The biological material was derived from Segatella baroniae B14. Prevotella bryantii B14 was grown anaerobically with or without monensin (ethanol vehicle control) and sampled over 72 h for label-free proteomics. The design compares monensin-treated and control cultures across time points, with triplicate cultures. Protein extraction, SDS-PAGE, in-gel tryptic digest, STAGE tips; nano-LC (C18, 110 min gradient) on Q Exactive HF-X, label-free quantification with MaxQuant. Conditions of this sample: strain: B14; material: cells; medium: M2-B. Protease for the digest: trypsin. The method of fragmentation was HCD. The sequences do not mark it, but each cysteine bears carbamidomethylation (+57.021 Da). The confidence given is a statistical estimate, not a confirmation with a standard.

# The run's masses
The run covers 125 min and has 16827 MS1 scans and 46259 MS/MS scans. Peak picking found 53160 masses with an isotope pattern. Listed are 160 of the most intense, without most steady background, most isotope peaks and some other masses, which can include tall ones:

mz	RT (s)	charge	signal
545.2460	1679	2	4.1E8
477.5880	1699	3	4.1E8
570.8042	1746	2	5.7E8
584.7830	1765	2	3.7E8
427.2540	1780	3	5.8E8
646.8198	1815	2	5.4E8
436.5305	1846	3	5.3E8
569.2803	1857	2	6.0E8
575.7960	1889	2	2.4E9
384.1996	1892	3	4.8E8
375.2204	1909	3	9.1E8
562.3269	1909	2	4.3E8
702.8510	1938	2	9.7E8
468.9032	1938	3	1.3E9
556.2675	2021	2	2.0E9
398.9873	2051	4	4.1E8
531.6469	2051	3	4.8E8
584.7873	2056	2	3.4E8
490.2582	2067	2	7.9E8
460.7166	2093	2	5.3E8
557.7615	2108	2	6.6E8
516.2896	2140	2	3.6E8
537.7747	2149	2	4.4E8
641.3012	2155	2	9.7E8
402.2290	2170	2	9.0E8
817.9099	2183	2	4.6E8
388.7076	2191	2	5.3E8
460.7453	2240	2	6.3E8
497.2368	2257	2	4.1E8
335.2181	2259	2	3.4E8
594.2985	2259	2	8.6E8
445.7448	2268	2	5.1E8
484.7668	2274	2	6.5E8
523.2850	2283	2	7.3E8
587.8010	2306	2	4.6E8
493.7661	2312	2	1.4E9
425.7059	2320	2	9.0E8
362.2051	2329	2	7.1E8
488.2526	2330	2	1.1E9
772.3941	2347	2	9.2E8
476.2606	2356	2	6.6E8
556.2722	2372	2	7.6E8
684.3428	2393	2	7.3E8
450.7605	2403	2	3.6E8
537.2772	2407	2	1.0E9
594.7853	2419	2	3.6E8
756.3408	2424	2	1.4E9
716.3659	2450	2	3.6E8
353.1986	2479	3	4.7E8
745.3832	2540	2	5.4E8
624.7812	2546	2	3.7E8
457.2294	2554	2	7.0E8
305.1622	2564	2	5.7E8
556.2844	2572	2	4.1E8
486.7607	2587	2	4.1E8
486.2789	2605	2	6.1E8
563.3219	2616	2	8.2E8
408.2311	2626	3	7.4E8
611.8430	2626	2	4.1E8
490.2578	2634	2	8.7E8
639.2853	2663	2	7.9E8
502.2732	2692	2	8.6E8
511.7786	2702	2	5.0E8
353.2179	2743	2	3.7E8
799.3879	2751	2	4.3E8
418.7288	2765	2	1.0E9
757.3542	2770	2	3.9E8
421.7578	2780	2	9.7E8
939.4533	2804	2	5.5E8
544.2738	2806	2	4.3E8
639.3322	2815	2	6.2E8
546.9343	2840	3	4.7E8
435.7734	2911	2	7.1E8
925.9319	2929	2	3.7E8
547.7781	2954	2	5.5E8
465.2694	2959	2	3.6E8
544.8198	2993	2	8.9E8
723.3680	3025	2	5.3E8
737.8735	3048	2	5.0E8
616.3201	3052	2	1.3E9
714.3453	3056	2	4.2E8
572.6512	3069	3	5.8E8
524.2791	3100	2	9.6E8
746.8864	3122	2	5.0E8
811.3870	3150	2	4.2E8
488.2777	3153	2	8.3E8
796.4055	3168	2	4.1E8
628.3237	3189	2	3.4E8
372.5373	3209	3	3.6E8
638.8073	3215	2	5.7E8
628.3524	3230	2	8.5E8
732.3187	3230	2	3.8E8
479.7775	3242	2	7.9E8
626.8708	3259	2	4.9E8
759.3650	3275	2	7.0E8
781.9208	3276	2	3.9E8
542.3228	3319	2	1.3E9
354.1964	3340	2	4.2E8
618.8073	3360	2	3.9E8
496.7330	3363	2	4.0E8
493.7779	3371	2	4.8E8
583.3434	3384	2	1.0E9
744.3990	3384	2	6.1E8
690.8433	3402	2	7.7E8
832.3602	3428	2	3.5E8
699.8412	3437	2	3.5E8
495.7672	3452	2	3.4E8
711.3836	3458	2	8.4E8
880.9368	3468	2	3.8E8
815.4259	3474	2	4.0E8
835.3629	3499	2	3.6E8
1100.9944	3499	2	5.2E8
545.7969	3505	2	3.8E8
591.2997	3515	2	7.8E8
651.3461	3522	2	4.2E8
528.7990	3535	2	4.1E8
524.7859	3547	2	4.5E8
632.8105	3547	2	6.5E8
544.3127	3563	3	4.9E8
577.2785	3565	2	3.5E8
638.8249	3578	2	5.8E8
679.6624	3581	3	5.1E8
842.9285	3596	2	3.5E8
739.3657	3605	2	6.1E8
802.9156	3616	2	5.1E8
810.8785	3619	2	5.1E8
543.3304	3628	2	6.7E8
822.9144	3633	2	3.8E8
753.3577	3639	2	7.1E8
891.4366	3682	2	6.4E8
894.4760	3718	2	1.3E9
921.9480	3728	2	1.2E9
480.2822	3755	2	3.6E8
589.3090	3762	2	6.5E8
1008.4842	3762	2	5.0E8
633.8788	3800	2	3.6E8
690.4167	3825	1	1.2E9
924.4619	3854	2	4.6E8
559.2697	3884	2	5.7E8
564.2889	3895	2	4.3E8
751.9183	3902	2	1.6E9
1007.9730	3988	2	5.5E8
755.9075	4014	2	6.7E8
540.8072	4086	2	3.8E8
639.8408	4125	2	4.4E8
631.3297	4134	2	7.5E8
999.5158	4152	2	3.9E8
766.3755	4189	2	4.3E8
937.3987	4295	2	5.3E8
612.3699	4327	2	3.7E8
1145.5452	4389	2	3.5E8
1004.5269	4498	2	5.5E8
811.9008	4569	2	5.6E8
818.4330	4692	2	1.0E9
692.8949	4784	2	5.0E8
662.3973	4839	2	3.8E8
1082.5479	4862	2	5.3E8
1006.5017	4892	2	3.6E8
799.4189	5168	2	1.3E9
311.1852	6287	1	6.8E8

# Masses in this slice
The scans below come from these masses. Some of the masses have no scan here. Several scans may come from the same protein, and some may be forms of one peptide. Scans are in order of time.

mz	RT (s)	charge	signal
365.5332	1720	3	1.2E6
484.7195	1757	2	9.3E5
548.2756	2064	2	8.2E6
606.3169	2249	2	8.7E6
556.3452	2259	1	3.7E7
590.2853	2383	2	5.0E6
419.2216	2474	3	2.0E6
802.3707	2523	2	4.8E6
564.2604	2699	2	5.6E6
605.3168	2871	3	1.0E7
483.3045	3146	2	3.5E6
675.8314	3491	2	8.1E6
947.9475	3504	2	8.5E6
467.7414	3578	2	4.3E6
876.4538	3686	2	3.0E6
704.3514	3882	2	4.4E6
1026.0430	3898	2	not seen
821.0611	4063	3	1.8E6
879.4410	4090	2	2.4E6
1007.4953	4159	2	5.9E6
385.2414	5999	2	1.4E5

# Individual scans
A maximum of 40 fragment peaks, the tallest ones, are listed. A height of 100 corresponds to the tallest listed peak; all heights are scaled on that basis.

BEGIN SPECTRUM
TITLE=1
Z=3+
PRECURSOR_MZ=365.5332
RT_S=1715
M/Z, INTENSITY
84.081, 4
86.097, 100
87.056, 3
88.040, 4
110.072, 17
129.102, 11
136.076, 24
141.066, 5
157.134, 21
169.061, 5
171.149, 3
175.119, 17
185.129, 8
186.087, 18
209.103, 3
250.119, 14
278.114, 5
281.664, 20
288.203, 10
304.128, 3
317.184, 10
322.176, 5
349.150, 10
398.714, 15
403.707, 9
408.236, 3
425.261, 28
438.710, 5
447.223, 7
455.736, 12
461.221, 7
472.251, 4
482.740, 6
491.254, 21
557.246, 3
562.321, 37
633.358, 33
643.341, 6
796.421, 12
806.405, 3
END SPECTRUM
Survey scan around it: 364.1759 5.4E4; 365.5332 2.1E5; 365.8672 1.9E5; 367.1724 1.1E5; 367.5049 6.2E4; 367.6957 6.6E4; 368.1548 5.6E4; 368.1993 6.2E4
Interpretation: LANYAHHIR [0.99]
Protein: DUF6850 domain-containing protein (PBR_1379, D8DSX7, Segatella baroniae)
Peak identities: 175.119 -> y(1)+ +R | 288.203 -> y(2)+ +I | 425.261 -> y(3)+ +H | 562.321 -> y(4)+ +H | 281.664 -> y(4)++ | 633.358 -> y(5)+ +A | 317.184 -> y(5)++ | 796.421 -> y(6)+ +Y | 398.714 -> y(6)++ | 455.736 -> y(7)++ +N | 491.254 -> y(8)++ +A | 185.129 -> b(2)+ +LA | 408.236 -> y(3)-NH3+ | 447.223 -> y(7)-NH3++ | 482.740 -> y(8)-NH3++ | 157.134 -> a(2)+ | 186.087 -> AN internal | 209.103 -> AH internal | 250.119 -> NY-CO internal | 278.114 -> NY internal | 349.150 -> ANY internal | 86.097 -> L/I immonium | 87.056 -> N immonium | 110.072 -> H immonium | 136.076 -> Y immonium

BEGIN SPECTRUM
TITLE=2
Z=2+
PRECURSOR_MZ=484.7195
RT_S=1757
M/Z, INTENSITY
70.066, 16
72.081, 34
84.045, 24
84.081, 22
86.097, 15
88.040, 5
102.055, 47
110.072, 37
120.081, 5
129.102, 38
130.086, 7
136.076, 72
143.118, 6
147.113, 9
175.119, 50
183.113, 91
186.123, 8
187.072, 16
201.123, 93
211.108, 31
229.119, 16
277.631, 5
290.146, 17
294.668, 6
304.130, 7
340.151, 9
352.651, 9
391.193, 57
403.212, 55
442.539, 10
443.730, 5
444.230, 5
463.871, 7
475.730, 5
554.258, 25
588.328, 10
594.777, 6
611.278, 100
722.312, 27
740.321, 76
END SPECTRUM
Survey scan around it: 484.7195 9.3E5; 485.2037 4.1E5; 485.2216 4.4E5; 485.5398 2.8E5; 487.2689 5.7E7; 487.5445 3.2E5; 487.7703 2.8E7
Interpretation: EVEGYTDR [0.99]
Protein: 50S ribosomal subunit assembly factor BipA (typA_1, D8DVQ9, Segatella baroniae)
Peak identities: 175.119 -> y(1)+ +R | 290.146 -> y(2)+ +D | 391.193 -> y(3)+ +T | 554.258 -> y(4)+ +Y | 277.631 -> y(4)++ | 611.278 -> y(5)+ +G | 740.321 -> y(6)+ +E | 229.119 -> b(2)+ +EV | 722.312 -> y(6)-H2O+ | 211.108 -> b(2)-H2O+ | 340.151 -> b(3)-H2O+ | 102.055 -> a(1)+ | 201.123 -> a(2)+ | 187.072 -> EG internal | 72.081 -> V immonium | 84.045 -> E-H2O immonium | 88.040 -> D immonium | 136.076 -> Y immonium

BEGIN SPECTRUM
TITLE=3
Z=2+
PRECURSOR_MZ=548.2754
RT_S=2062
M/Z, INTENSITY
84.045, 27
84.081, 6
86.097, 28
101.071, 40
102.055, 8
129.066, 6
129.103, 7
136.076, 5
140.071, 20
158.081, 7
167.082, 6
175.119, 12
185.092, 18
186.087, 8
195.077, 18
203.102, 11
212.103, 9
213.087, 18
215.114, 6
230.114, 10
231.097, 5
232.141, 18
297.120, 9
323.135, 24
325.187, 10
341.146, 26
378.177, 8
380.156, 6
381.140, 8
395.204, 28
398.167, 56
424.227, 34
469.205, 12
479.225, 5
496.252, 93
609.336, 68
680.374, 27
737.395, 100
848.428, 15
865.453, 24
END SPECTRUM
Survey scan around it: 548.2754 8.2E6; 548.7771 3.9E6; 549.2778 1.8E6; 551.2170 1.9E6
Interpretation: ETQGAITYGR [0.99]
Protein: DUF6850 domain-containing protein (PBR_1379, D8DSX7, Segatella baroniae)
Peak identities: 175.119 -> y(1)+ +R | 232.141 -> y(2)+ +G | 395.204 -> y(3)+ +Y | 496.252 -> y(4)+ +T | 609.336 -> y(5)+ +I | 680.374 -> y(6)+ +A | 737.395 -> y(7)+ +G | 865.453 -> y(8)+ +Q | 231.097 -> b(2)+ +ET | 215.114 -> y(2)-NH3+ | 378.177 -> y(3)-NH3+ | 479.225 -> y(4)-NH3+ | 848.428 -> y(8)-NH3+ | 424.227 -> y(8)-H2O++ | 213.087 -> b(2)-H2O+ | 341.146 -> b(3)-H2O+ | 398.167 -> b(4)-H2O+ | 469.205 -> b(5)-H2O+ | 102.055 -> a(1)+ | 203.102 -> a(2)+ | 129.066 -> GA internal | 186.087 -> QG internal | 212.103 -> TQ-H2O internal | 230.114 -> TQ internal | 84.045 -> E-H2O immonium | 86.097 -> L/I immonium | 101.071 -> Q immonium | 136.076 -> Y immonium

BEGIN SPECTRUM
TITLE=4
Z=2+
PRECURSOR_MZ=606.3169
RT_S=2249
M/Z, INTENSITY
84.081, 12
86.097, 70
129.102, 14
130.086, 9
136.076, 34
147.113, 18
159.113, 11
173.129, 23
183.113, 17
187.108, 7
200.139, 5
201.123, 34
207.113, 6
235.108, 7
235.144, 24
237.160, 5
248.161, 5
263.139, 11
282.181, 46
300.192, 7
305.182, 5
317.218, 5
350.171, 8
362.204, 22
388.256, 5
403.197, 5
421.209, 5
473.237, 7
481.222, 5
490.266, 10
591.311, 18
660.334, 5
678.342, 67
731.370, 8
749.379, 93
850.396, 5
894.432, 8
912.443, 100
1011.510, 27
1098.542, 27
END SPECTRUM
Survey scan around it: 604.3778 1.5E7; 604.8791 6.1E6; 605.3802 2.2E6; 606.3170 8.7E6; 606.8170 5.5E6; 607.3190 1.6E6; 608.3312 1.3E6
Interpretation: ISVYASTQGGTK [0.99]
Protein: DUF6850 domain-containing protein (PBR_1379, D8DSX7, Segatella baroniae)
Peak identities: 147.113 -> y(1)+ +K | 248.161 -> y(2)+ +T | 305.182 -> y(3)+ +G | 362.204 -> y(4)+ +G | 490.266 -> y(5)+ +Q | 591.311 -> y(6)+ +T | 678.342 -> y(7)+ +S | 749.379 -> y(8)+ +A | 912.443 -> y(9)+ +Y | 1011.510 -> y(10)+ +V | 1098.542 -> y(11)+ +S | 201.123 -> b(2)+ +IS | 300.192 -> b(3)+ +V | 129.102 -> y(1)-H2O+ | 130.086 -> y(1)-NH3+ | 473.237 -> y(5)-NH3+ | 660.334 -> y(7)-H2O+ | 731.370 -> y(8)-H2O+ | 894.432 -> y(9)-H2O+ | 183.113 -> b(2)-H2O+ | 282.181 -> b(3)-H2O+ | 173.129 -> a(2)+ | 159.113 -> SV-CO internal | 187.108 -> SV internal | 207.113 -> YA-CO internal | 235.108 -> YA internal | 235.144 -> VY-CO internal | 263.139 -> VY internal | 350.171 -> SVY internal | 421.209 -> SVYA internal | 84.081 -> K-NH3 immonium | 86.097 -> L/I immonium | 136.076 -> Y immonium

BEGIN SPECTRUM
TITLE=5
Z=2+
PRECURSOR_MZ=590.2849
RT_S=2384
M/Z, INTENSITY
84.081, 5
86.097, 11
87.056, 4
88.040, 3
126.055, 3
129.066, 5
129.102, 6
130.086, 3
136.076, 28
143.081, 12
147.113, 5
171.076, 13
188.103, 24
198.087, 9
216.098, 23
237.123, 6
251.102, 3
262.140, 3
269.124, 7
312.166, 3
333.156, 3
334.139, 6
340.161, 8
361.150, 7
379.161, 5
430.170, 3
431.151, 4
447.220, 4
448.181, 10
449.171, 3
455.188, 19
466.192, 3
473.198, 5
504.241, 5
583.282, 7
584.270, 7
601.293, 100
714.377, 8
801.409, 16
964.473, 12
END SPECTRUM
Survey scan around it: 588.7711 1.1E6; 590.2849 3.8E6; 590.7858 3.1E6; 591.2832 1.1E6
Interpretation: NTYSIPGNADK [0.99]
Protein: DUF6850 domain-containing protein (PBR_1379, D8DSX7, Segatella baroniae)
Peak identities: 147.113 -> y(1)+ +K | 262.140 -> y(2)+ +D | 447.220 -> y(4)+ +NA | 504.241 -> y(5)+ +G | 601.293 -> y(6)+ +P | 714.377 -> y(7)+ +I | 801.409 -> y(8)+ +S | 964.473 -> y(9)+ +Y | 216.098 -> b(2)+ +NT | 379.161 -> b(3)+ +Y | 466.192 -> b(4)+ +S | 129.102 -> y(1)-H2O+ | 130.086 -> y(1)-NH3+ | 583.282 -> y(6)-H2O+ | 584.270 -> y(6)-NH3+ | 198.087 -> b(2)-H2O+ | 361.150 -> b(3)-H2O+ | 448.181 -> b(4)-H2O+ | 449.171 -> b(4)-NH3+ | 87.056 -> a(1)+ | 188.103 -> a(2)+ | 251.102 -> YS internal | 269.124 -> PGN internal | 340.161 -> PGNA internal | 455.188 -> PGNAD internal | 84.081 -> K-NH3 immonium | 86.097 -> L/I immonium | 88.040 -> D immonium | 136.076 -> Y immonium

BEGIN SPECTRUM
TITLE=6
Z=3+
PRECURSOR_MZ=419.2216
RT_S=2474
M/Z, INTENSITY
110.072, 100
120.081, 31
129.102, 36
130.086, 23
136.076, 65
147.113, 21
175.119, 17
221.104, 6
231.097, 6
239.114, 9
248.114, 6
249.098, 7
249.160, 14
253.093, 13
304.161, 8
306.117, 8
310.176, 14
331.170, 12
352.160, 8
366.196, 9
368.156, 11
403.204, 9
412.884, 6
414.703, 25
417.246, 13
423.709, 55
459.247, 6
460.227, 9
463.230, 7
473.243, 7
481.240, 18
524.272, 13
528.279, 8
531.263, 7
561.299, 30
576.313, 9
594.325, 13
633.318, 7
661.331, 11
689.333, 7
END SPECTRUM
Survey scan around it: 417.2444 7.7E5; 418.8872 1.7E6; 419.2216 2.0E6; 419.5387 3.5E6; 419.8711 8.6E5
Interpretation: HTELLHDVYK with an M+1 precursor [0.99]
Protein: Putative lipoprotein (PBR_2042, D8DWK8, Segatella baroniae)
Peak identities: 147.113 -> y(1)+ +K | 310.176 -> y(2)+ +Y | 524.272 -> y(4)+ +DV | 661.331 -> y(5)+ +H | 331.170 -> y(5)++ | 239.114 -> b(2)+ +HT | 368.156 -> b(3)+ +E | 481.240 -> b(4)+ +L | 594.325 -> b(5)+ +L | 366.196 -> b(6)++ +H | 423.709 -> b(7)++ +D | 473.243 -> b(8)++ +V | 129.102 -> y(1)-H2O+ | 130.086 -> y(1)-NH3+ | 221.104 -> b(2)-H2O+ | 463.230 -> b(4)-H2O+ | 576.313 -> b(5)-H2O+ | 414.703 -> b(7)-H2O++ | 412.884 -> p-H2O+++ | 231.097 -> TE internal | 253.093 -> HD internal | 352.160 -> HDV internal | 110.072 -> H immonium | 136.076 -> Y immonium

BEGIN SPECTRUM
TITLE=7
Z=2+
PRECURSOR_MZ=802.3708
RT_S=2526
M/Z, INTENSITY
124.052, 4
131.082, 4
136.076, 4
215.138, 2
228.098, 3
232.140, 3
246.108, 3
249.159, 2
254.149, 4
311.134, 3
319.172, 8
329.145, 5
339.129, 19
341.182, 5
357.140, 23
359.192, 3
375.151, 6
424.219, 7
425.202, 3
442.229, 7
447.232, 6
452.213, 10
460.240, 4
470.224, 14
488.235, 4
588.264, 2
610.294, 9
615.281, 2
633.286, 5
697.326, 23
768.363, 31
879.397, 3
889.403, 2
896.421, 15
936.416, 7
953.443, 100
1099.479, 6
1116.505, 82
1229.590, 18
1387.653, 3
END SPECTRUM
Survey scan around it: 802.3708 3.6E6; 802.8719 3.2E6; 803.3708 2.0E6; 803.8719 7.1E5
Interpretation: ESGTLYGQASYQSGR [0.99]
Protein: DUF6850 domain-containing protein (PBR_1379, D8DSX7, Segatella baroniae)
Peak identities: 232.140 -> y(2)+ +GR | 319.172 -> y(3)+ +S | 447.232 -> y(4)+ +Q | 610.294 -> y(5)+ +Y | 697.326 -> y(6)+ +S | 768.363 -> y(7)+ +A | 896.421 -> y(8)+ +Q | 953.443 -> y(9)+ +G | 1116.505 -> y(10)+ +Y | 1229.590 -> y(11)+ +L | 1387.653 -> y(13)+ +GT | 375.151 -> b(4)+ | 488.235 -> b(5)+ +L | 879.397 -> y(8)-NH3+ | 936.416 -> y(9)-NH3+ | 1099.479 -> y(10)-NH3+ | 357.140 -> b(4)-H2O+ | 470.224 -> b(5)-H2O+ | 633.286 -> b(6)-H2O+ | 889.403 -> b(9)-H2O+ | 246.108 -> a(3)+ | 460.240 -> a(5)+ | 215.138 -> TL internal | 359.192 -> SGTL internal | 136.076 -> Y immonium

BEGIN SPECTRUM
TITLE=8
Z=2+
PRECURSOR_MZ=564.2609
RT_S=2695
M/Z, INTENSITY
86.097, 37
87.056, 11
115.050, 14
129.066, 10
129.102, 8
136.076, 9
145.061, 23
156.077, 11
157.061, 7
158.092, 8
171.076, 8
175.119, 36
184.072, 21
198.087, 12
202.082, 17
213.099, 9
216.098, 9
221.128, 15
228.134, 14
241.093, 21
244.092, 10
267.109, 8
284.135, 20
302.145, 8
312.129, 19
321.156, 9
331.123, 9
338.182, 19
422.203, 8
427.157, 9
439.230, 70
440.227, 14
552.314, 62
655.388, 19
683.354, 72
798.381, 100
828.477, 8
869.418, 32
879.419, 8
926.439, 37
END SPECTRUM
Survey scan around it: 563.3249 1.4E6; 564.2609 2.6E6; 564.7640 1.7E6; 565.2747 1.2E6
Interpretation: GGSGADMITYR [0.99]
Protein: Putative lipoprotein (PBR_2042, D8DWK8, Segatella baroniae)
Peak identities: 175.119 -> y(1)+ +R | 338.182 -> y(2)+ +Y | 439.230 -> y(3)+ +T | 552.314 -> y(4)+ +I | 683.354 -> y(5)+ +M | 798.381 -> y(6)+ +D | 869.418 -> y(7)+ +A | 926.439 -> y(8)+ +G | 115.050 -> b(2)+ +GG | 202.082 -> b(3)+ +S | 158.092 -> y(1)-NH3+ | 321.156 -> y(2)-NH3+ | 422.203 -> y(3)-NH3+ | 184.072 -> b(3)-H2O+ | 241.093 -> b(4)-H2O+ | 312.129 -> b(5)-H2O+ | 427.157 -> b(6)-H2O+ | 87.056 -> a(2)+ | 129.066 -> GA internal | 145.061 -> GS internal | 198.087 -> SGA-H2O internal | 216.098 -> SGA internal | 244.092 -> GAD internal | 331.123 -> SGAD internal | 86.097 -> L/I immonium | 136.076 -> Y immonium

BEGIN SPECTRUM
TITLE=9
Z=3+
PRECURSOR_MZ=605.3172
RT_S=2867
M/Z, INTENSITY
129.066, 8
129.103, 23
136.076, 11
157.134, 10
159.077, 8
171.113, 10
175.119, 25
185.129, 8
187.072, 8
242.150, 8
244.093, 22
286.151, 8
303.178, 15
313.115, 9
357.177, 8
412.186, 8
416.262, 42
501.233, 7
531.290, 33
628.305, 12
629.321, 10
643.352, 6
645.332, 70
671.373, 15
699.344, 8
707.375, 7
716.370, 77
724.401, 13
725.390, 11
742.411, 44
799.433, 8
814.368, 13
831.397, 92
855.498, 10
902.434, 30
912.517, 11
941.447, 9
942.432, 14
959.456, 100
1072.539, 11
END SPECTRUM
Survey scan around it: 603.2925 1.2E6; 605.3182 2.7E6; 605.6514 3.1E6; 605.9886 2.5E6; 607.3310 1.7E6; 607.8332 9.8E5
Interpretation: LKNESVALGADANDLQR [0.95]
Protein: Putative lipoprotein (PBR_2042, D8DWK8, Segatella baroniae)
Peak identities: 175.119 -> y(1)+ +R | 303.178 -> y(2)+ +Q | 416.262 -> y(3)+ +L | 531.290 -> y(4)+ +D | 645.332 -> y(5)+ +N | 716.370 -> y(6)+ +A | 831.397 -> y(7)+ +D | 902.434 -> y(8)+ +A | 959.456 -> y(9)+ +G | 1072.539 -> y(10)+ +L | 671.373 -> b(6)+ | 742.411 -> b(7)+ +A | 855.498 -> b(8)+ +L | 912.517 -> b(9)+ +G | 286.151 -> y(2)-NH3+ | 628.305 -> y(5)-NH3+ | 699.344 -> y(6)-NH3+ | 814.368 -> y(7)-NH3+ | 941.447 -> y(9)-H2O+ | 942.432 -> y(9)-NH3+ | 724.401 -> b(7)-H2O+ | 725.390 -> b(7)-NH3+ | 129.066 -> GA internal | 157.134 -> AL-CO internal | 159.077 -> AD-CO internal | 171.113 -> VA internal | 185.129 -> AL internal | 187.072 -> AD internal | 242.150 -> LQ internal | 244.093 -> NE internal | 357.177 -> DLQ internal

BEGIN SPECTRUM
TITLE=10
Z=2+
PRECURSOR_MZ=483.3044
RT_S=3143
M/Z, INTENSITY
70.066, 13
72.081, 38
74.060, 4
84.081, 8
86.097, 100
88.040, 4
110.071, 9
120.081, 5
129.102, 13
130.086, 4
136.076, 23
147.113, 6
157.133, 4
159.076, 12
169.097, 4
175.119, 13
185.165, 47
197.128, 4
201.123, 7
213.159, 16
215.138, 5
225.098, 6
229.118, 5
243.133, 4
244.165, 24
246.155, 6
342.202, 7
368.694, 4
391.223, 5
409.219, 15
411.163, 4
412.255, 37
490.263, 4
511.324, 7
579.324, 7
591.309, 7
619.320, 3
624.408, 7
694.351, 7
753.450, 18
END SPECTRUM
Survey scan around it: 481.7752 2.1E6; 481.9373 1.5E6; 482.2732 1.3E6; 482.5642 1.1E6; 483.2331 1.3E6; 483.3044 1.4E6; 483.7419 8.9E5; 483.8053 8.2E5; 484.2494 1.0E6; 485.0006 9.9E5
Interpretation: IVEIVPAPK [0.99]
Protein: 50S ribosomal subunit assembly factor BipA (typA_1, D8DVQ9, Segatella baroniae)
Peak identities: 147.113 -> y(1)+ +K | 244.165 -> y(2)+ +P | 412.255 -> y(4)+ +PA | 511.324 -> y(5)+ +V | 624.408 -> y(6)+ +I | 753.450 -> y(7)+ +E | 213.159 -> b(2)+ +IV | 342.202 -> b(3)+ +E | 129.102 -> y(1)-H2O+ | 130.086 -> y(1)-NH3+ | 185.165 -> a(2)+ | 169.097 -> PA internal | 197.128 -> VP internal | 201.123 -> VE-CO internal | 215.138 -> EI-CO internal | 229.118 -> VE internal | 243.133 -> EI internal | 70.066 -> P immonium | 72.081 -> V immonium | 84.081 -> K-NH3 immonium | 86.097 -> L/I immonium

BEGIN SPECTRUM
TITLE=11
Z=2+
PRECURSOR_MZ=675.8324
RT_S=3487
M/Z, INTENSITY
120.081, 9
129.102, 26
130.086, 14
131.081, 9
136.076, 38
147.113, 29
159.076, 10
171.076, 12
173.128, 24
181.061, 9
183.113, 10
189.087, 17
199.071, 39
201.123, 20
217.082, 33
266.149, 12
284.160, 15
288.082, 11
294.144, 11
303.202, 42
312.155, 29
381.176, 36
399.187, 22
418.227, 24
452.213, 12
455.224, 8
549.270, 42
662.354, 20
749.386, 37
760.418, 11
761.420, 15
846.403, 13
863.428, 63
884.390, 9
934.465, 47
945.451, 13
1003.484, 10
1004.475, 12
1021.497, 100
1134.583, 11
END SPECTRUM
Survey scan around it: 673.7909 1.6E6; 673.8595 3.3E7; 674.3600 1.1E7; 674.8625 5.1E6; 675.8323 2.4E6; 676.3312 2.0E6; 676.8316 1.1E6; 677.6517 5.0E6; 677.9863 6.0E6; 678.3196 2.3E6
Interpretation: ESISANSIMDGVK [0.99]
Protein: DUF6850 domain-containing protein (PBR_1379, D8DSX7, Segatella baroniae)
Peak identities: 147.113 -> y(1)+ +K | 303.202 -> y(3)+ +GV | 418.227 -> y(4)+ +D | 549.270 -> y(5)+ +M | 662.354 -> y(6)+ +I | 749.386 -> y(7)+ +S | 863.428 -> y(8)+ +N | 934.465 -> y(9)+ +A | 1021.497 -> y(10)+ +S | 1134.583 -> y(11)+ +I | 217.082 -> b(2)+ +ES | 129.102 -> y(1)-H2O+ | 130.086 -> y(1)-NH3+ | 846.403 -> y(8)-NH3+ | 1003.484 -> y(10)-H2O+ | 1004.475 -> y(10)-NH3+ | 199.071 -> b(2)-H2O+ | 312.155 -> b(3)-H2O+ | 399.187 -> b(4)-H2O+ | 189.087 -> a(2)+ | 131.081 -> SA-CO internal | 159.076 -> SA internal | 173.128 -> SI-CO internal | 183.113 -> SI-H2O internal | 201.123 -> SI internal

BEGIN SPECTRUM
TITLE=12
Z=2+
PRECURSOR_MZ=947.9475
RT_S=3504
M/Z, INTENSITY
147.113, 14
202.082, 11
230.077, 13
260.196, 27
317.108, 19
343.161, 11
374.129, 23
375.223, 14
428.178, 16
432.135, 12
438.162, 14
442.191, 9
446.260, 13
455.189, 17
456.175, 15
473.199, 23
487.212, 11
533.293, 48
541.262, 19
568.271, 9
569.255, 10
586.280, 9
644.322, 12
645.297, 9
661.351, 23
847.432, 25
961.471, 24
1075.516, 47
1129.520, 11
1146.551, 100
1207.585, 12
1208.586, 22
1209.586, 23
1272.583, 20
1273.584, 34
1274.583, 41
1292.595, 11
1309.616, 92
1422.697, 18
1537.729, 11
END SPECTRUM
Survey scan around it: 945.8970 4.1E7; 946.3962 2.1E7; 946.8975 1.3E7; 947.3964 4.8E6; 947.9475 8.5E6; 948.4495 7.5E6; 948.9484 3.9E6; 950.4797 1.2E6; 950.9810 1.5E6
Interpretation: VGSNDLYANNWQSADIK [0.99]
Protein: DUF6850 domain-containing protein (PBR_1379, D8DSX7, Segatella baroniae)
Peak identities: 147.113 -> y(1)+ +K | 260.196 -> y(2)+ +I | 375.223 -> y(3)+ +D | 446.260 -> y(4)+ +A | 533.293 -> y(5)+ +S | 661.351 -> y(6)+ +Q | 847.432 -> y(7)+ +W | 961.471 -> y(8)+ +N | 1075.516 -> y(9)+ +N | 1146.551 -> y(10)+ +A | 1309.616 -> y(11)+ +Y | 1422.697 -> y(12)+ +L | 1537.729 -> y(13)+ +D | 473.199 -> b(5)+ | 586.280 -> b(6)+ +L | 644.322 -> y(6)-NH3+ | 1129.520 -> y(10)-NH3+ | 1292.595 -> y(11)-NH3+ | 455.189 -> b(5)-H2O+ | 456.175 -> b(5)-NH3+ | 568.271 -> b(6)-H2O+ | 569.255 -> b(6)-NH3+ | 202.082 -> SN internal | 230.077 -> ND internal | 317.108 -> SND internal | 343.161 -> NDL internal | 374.129 -> GSND internal

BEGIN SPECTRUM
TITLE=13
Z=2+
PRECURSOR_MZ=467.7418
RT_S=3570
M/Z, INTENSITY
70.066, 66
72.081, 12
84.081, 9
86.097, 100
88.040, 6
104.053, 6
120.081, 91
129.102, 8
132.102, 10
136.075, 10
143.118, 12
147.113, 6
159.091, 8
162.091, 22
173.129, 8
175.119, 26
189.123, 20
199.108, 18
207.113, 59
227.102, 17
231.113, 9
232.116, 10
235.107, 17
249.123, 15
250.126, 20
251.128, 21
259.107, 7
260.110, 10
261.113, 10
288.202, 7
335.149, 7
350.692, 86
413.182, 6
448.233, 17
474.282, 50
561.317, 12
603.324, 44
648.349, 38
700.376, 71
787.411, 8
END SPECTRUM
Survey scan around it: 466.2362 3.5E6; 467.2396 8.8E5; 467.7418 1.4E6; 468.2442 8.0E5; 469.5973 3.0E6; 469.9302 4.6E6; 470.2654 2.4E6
Interpretation: FSPEWIR [0.99]
Protein: DUF6850 domain-containing protein (PBR_1379, D8DSX7, Segatella baroniae)
Peak identities: 175.119 -> y(1)+ +R | 288.202 -> y(2)+ +I | 474.282 -> y(3)+ +W | 603.324 -> y(4)+ +E | 700.376 -> y(5)+ +P | 350.692 -> y(5)++ | 787.411 -> y(6)+ +S | 235.107 -> b(2)+ +FS | 207.113 -> a(2)+ | 199.108 -> PE-CO internal | 227.102 -> PE internal | 413.182 -> PEW internal | 70.066 -> P immonium | 86.097 -> L/I immonium | 120.081 -> F immonium | 159.091 -> W immonium

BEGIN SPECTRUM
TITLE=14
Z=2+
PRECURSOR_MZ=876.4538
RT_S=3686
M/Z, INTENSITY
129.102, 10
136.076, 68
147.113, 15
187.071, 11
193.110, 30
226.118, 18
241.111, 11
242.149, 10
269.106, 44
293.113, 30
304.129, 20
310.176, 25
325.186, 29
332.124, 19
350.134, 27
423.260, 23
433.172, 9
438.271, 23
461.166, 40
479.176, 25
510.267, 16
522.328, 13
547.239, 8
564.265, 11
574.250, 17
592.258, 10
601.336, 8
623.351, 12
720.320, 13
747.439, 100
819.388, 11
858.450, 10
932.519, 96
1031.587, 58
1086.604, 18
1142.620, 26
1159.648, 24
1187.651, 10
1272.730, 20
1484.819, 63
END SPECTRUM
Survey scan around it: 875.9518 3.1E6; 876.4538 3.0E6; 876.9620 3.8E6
Interpretation: EGYELQVGQPQVIYK with an M+1 precursor [0.99]
Protein: 50S ribosomal subunit assembly factor BipA (typA_1, D8DVQ9, Segatella baroniae)
Peak identities: 147.113 -> y(1)+ +K | 310.176 -> y(2)+ +Y | 423.260 -> y(3)+ +I | 522.328 -> y(4)+ +V | 747.439 -> y(6)+ +PQ | 932.519 -> y(8)+ +GQ | 1031.587 -> y(9)+ +V | 1159.648 -> y(10)+ +Q | 1272.730 -> y(11)+ +L | 187.071 -> b(2)+ +EG | 350.134 -> b(3)+ +Y | 479.176 -> b(4)+ +E | 592.258 -> b(5)+ +L | 720.320 -> b(6)+ +Q | 819.388 -> b(7)+ +V | 129.102 -> y(1)-H2O+ | 1142.620 -> y(10)-NH3+ | 332.124 -> b(3)-H2O+ | 461.166 -> b(4)-H2O+ | 574.250 -> b(5)-H2O+ | 564.265 -> a(5)+ | 226.118 -> QP internal | 242.149 -> LQ internal | 293.113 -> YE internal | 325.186 -> PQV internal | 438.271 -> PQVI internal | 601.336 -> PQVIY internal | 136.076 -> Y immonium

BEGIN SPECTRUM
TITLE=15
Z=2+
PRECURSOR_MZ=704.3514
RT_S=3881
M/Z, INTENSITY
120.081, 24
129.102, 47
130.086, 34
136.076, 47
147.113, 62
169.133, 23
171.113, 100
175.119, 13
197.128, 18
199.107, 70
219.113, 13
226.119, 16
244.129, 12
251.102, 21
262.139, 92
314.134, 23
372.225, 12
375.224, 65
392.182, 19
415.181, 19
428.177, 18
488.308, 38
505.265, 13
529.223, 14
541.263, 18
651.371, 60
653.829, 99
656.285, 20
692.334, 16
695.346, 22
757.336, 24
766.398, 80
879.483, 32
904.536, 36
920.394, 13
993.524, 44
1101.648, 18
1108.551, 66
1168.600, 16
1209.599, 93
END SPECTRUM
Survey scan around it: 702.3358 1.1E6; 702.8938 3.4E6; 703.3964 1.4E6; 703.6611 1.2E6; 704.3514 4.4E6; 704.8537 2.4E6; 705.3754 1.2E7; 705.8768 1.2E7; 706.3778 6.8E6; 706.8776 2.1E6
Interpretation: TPTDNIDYLLDK [0.99]
Protein: 50S ribosomal subunit assembly factor BipA (typA_1, D8DVQ9, Segatella baroniae)
Peak identities: 147.113 -> y(1)+ +K | 262.139 -> y(2)+ +D | 375.224 -> y(3)+ +L | 488.308 -> y(4)+ +L | 651.371 -> y(5)+ +Y | 766.398 -> y(6)+ +D | 879.483 -> y(7)+ +I | 993.524 -> y(8)+ +N | 1108.551 -> y(9)+ +D | 1209.599 -> y(10)+ +T | 653.829 -> y(11)++ +P | 199.107 -> b(2)+ +TP | 415.181 -> b(4)+ +TD | 529.223 -> b(5)+ +N | 757.336 -> b(7)+ +ID | 920.394 -> b(8)+ +Y | 129.102 -> y(1)-H2O+ | 130.086 -> y(1)-NH3+ | 244.129 -> y(2)-H2O+ | 171.113 -> a(2)+ | 695.346 -> p-H2O++ | 314.134 -> PTD internal | 392.182 -> IDY internal | 428.177 -> PTDN internal | 505.265 -> IDYL internal | 541.263 -> PTDNI internal | 656.285 -> PTDNID internal | 136.076 -> Y immonium

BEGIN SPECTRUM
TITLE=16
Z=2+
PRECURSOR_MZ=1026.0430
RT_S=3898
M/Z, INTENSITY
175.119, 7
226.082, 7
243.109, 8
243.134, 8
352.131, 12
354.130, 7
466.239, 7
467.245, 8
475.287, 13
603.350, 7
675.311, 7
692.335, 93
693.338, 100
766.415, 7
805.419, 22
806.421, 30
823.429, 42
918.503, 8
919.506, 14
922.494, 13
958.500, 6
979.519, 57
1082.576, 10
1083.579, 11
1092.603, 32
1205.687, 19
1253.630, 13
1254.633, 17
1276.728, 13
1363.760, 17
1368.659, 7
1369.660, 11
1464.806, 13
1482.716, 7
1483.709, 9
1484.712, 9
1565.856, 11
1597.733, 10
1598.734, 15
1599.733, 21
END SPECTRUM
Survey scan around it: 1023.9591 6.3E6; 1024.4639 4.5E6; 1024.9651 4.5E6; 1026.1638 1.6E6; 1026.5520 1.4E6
Interpretation: IENQTTSALLGVGYQSIQK with an M+1 precursor [0.98]
Protein: DUF6850 domain-containing protein (PBR_1379, D8DSX7, Segatella baroniae)
Peak identities: 475.287 -> y(4)+ | 603.350 -> y(5)+ +Q | 766.415 -> y(6)+ +Y | 823.429 -> y(7)+ +G | 922.494 -> y(8)+ +V | 979.519 -> y(9)+ +G | 1092.603 -> y(10)+ +L | 1205.687 -> y(11)+ +L | 1276.728 -> y(12)+ +A | 1363.760 -> y(13)+ +S | 1464.806 -> y(14)+ +T | 1565.856 -> y(15)+ +T | 243.134 -> b(2)+ +IE | 958.500 -> b(9)+ | 805.419 -> y(7)-H2O+ | 806.421 -> y(7)-H2O+ M+1

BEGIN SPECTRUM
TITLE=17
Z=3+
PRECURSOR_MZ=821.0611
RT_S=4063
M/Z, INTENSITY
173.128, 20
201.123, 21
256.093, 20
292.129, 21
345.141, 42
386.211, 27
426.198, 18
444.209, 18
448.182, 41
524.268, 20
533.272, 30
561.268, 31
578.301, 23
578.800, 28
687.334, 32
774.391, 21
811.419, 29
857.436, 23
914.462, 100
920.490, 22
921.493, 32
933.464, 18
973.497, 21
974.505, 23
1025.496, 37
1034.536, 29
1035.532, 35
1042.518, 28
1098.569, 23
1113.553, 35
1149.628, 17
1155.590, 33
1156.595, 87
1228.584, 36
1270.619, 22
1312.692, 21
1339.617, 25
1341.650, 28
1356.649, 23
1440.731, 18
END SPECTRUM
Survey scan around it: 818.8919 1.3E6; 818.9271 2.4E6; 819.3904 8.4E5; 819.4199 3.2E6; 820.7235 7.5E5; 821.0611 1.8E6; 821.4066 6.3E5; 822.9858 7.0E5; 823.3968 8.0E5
Interpretation: GSEAVYQQQIQDAQGGLYDYVK with an M+1 precursor [0.90]
Protein: DUF6850 domain-containing protein (PBR_1379, D8DSX7, Segatella baroniae)
Peak identities: 524.268 -> y(4)+ | 687.334 -> y(5)+ +Y | 857.436 -> y(7)+ +GL | 914.462 -> y(8)+ +G | 1042.518 -> y(9)+ +Q | 1113.553 -> y(10)+ +A | 1228.584 -> y(11)+ +D | 1356.649 -> y(12)+ +Q | 345.141 -> b(4)+ | 444.209 -> b(5)+ +V | 1025.496 -> y(9)-NH3+ | 1339.617 -> y(12)-NH3+ | 256.093 -> b(3)-H2O+ | 426.198 -> b(5)-H2O+

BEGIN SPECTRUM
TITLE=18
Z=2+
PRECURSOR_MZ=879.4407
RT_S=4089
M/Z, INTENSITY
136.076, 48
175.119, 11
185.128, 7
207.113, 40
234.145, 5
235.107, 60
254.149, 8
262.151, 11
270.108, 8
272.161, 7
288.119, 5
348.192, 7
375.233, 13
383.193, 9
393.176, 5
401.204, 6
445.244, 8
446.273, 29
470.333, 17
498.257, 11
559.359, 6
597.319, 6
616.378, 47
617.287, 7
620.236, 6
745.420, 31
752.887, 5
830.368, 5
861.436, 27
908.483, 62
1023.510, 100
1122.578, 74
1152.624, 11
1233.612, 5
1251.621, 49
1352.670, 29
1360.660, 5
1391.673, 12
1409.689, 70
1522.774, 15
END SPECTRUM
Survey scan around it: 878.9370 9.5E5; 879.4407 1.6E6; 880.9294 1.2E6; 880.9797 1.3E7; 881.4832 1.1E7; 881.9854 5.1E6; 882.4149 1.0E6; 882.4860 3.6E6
Interpretation: YALGTEVDYEGIALSR with an M+1 precursor [0.99]
Protein: DUF6850 domain-containing protein (PBR_1379, D8DSX7, Segatella baroniae)
Peak identities: 175.119 -> y(1)+ +R | 262.151 -> y(2)+ +S | 375.233 -> y(3)+ +L | 446.273 -> y(4)+ +A | 559.359 -> y(5)+ +I | 616.378 -> y(6)+ +G | 745.420 -> y(7)+ +E | 908.483 -> y(8)+ +Y | 1023.510 -> y(9)+ +D | 1122.578 -> y(10)+ +V | 1251.621 -> y(11)+ +E | 1352.670 -> y(12)+ +T | 1409.689 -> y(13)+ +G | 1522.774 -> y(14)+ +L | 235.107 -> b(2)+ +YA | 348.192 -> b(3)+ +L | 1233.612 -> y(11)-H2O+ | 1391.673 -> y(13)-H2O+ | 752.887 -> y(14)-H2O++ | 617.287 -> b(6)-H2O+ | 207.113 -> a(2)+ | 185.128 -> AL internal | 254.149 -> LGT-H2O internal | 270.108 -> GTE-H2O internal | 272.161 -> LGT internal | 288.119 -> GTE internal | 401.204 -> LGTE internal | 136.076 -> Y immonium

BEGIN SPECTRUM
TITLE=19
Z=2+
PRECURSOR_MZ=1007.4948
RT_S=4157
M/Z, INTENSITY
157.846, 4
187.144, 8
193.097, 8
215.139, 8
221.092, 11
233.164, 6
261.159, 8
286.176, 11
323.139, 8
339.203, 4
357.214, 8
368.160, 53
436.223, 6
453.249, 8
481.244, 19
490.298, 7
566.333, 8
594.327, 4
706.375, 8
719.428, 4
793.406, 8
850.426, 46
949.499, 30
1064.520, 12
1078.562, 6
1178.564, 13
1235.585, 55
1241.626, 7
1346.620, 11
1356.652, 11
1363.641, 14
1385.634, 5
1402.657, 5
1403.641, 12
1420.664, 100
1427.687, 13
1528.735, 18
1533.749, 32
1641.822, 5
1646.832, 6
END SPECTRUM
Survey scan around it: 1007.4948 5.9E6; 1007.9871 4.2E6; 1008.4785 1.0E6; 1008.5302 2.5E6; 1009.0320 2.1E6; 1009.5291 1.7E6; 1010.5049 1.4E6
Interpretation: GYFLLGQGNDVGSSETTLR [0.99]
Protein: Putative lipoprotein (PBR_2042, D8DWK8, Segatella baroniae)
Peak identities: 490.298 -> y(4)+ | 706.375 -> y(6)+ +SE | 793.406 -> y(7)+ +S | 850.426 -> y(8)+ +G | 949.499 -> y(9)+ +V | 1064.520 -> y(10)+ +D | 1178.564 -> y(11)+ +N | 1235.585 -> y(12)+ +G | 1363.641 -> y(13)+ +Q | 1420.664 -> y(14)+ +G | 1533.749 -> y(15)+ +L | 1646.832 -> y(16)+ +L | 221.092 -> b(2)+ +GY | 368.160 -> b(3)+ +F | 481.244 -> b(4)+ +L | 594.327 -> b(5)+ +L | 1346.620 -> y(13)-NH3+ | 1402.657 -> y(14)-H2O+ | 1403.641 -> y(14)-NH3+ | 193.097 -> a(2)+ | 453.249 -> a(4)+ | 566.333 -> a(5)+ | 187.144 -> TL-CO internal | 215.139 -> TL internal | 233.164 -> FL-CO internal | 261.159 -> FL internal

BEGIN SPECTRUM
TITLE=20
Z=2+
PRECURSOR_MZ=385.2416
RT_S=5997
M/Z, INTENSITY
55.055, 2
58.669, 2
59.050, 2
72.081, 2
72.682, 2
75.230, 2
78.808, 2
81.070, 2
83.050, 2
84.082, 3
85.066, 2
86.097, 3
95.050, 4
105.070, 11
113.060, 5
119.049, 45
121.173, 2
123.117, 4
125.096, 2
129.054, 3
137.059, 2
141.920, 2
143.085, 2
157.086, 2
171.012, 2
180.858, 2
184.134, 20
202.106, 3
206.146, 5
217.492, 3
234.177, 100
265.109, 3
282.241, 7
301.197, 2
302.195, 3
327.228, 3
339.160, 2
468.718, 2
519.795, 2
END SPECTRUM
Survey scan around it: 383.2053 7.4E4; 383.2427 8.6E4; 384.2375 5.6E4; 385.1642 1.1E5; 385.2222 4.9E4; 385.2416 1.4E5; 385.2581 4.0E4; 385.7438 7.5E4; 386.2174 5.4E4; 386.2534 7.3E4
Interpretation: unidentified

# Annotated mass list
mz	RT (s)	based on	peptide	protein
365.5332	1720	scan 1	LANYAHHIR	DUF6850 domain-containing protein (D8DSX7)
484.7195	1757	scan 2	EVEGYTDR	50S ribosomal subunit assembly factor BipA (D8DVQ9)
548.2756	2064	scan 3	ETQGAITYGR	DUF6850 domain-containing protein (D8DSX7)
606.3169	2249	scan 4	ISVYASTQGGTK	DUF6850 domain-containing protein (D8DSX7)
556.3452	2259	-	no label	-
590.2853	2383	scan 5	NTYSIPGNADK	DUF6850 domain-containing protein (D8DSX7)
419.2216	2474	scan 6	HTELLHDVYK with an M+1 precursor	Putative lipoprotein (D8DWK8)
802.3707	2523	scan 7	ESGTLYGQASYQSGR	DUF6850 domain-containing protein (D8DSX7)
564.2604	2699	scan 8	GGSGADMITYR	Putative lipoprotein (D8DWK8)
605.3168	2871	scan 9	LKNESVALGADANDLQR	Putative lipoprotein (D8DWK8)
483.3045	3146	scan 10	IVEIVPAPK	50S ribosomal subunit assembly factor BipA (D8DVQ9)
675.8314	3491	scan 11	ESISANSIMDGVK	DUF6850 domain-containing protein (D8DSX7)
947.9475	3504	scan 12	VGSNDLYANNWQSADIK	DUF6850 domain-containing protein (D8DSX7)
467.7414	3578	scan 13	FSPEWIR	DUF6850 domain-containing protein (D8DSX7)
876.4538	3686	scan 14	EGYELQVGQPQVIYK with an M+1 precursor	50S ribosomal subunit assembly factor BipA (D8DVQ9)
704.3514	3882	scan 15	TPTDNIDYLLDK	50S ribosomal subunit assembly factor BipA (D8DVQ9)
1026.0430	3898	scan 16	IENQTTSALLGVGYQSIQK with an M+1 precursor	DUF6850 domain-containing protein (D8DSX7)
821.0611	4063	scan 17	GSEAVYQQQIQDAQGGLYDYVK with an M+1 precursor	DUF6850 domain-containing protein (D8DSX7)
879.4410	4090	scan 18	YALGTEVDYEGIALSR with an M+1 precursor	DUF6850 domain-containing protein (D8DSX7)
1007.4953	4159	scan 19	GYFLLGQGNDVGSSETTLR	Putative lipoprotein (D8DWK8)
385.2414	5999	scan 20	no label	-

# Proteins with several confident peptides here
- Scans 1, 3, 4, 5, 7, 11, 12, 13, 16, 17 and 18: 11 peptides of DUF6850 domain-containing protein (PBR_1379, D8DSX7, Segatella baroniae). These scans cover residues 97-111, 158-173, 179-187, 205-224, 238-247, 325-363, 398-416 and 422-444 of its 507 residues.
- Scans 2, 10, 14 and 15: 4 peptides of 50S ribosomal subunit assembly factor BipA (typA_1, D8DVQ9, Segatella baroniae). These scans cover residues 36-56, 206-213 and 234-248 of its 459 residues.
- Scans 6, 8, 9 and 19: 4 peptides of Putative lipoprotein (PBR_2042, D8DWK8, Segatella baroniae). These scans cover residues 58-68, 92-101, 107-123 and 229-247 of its 320 residues.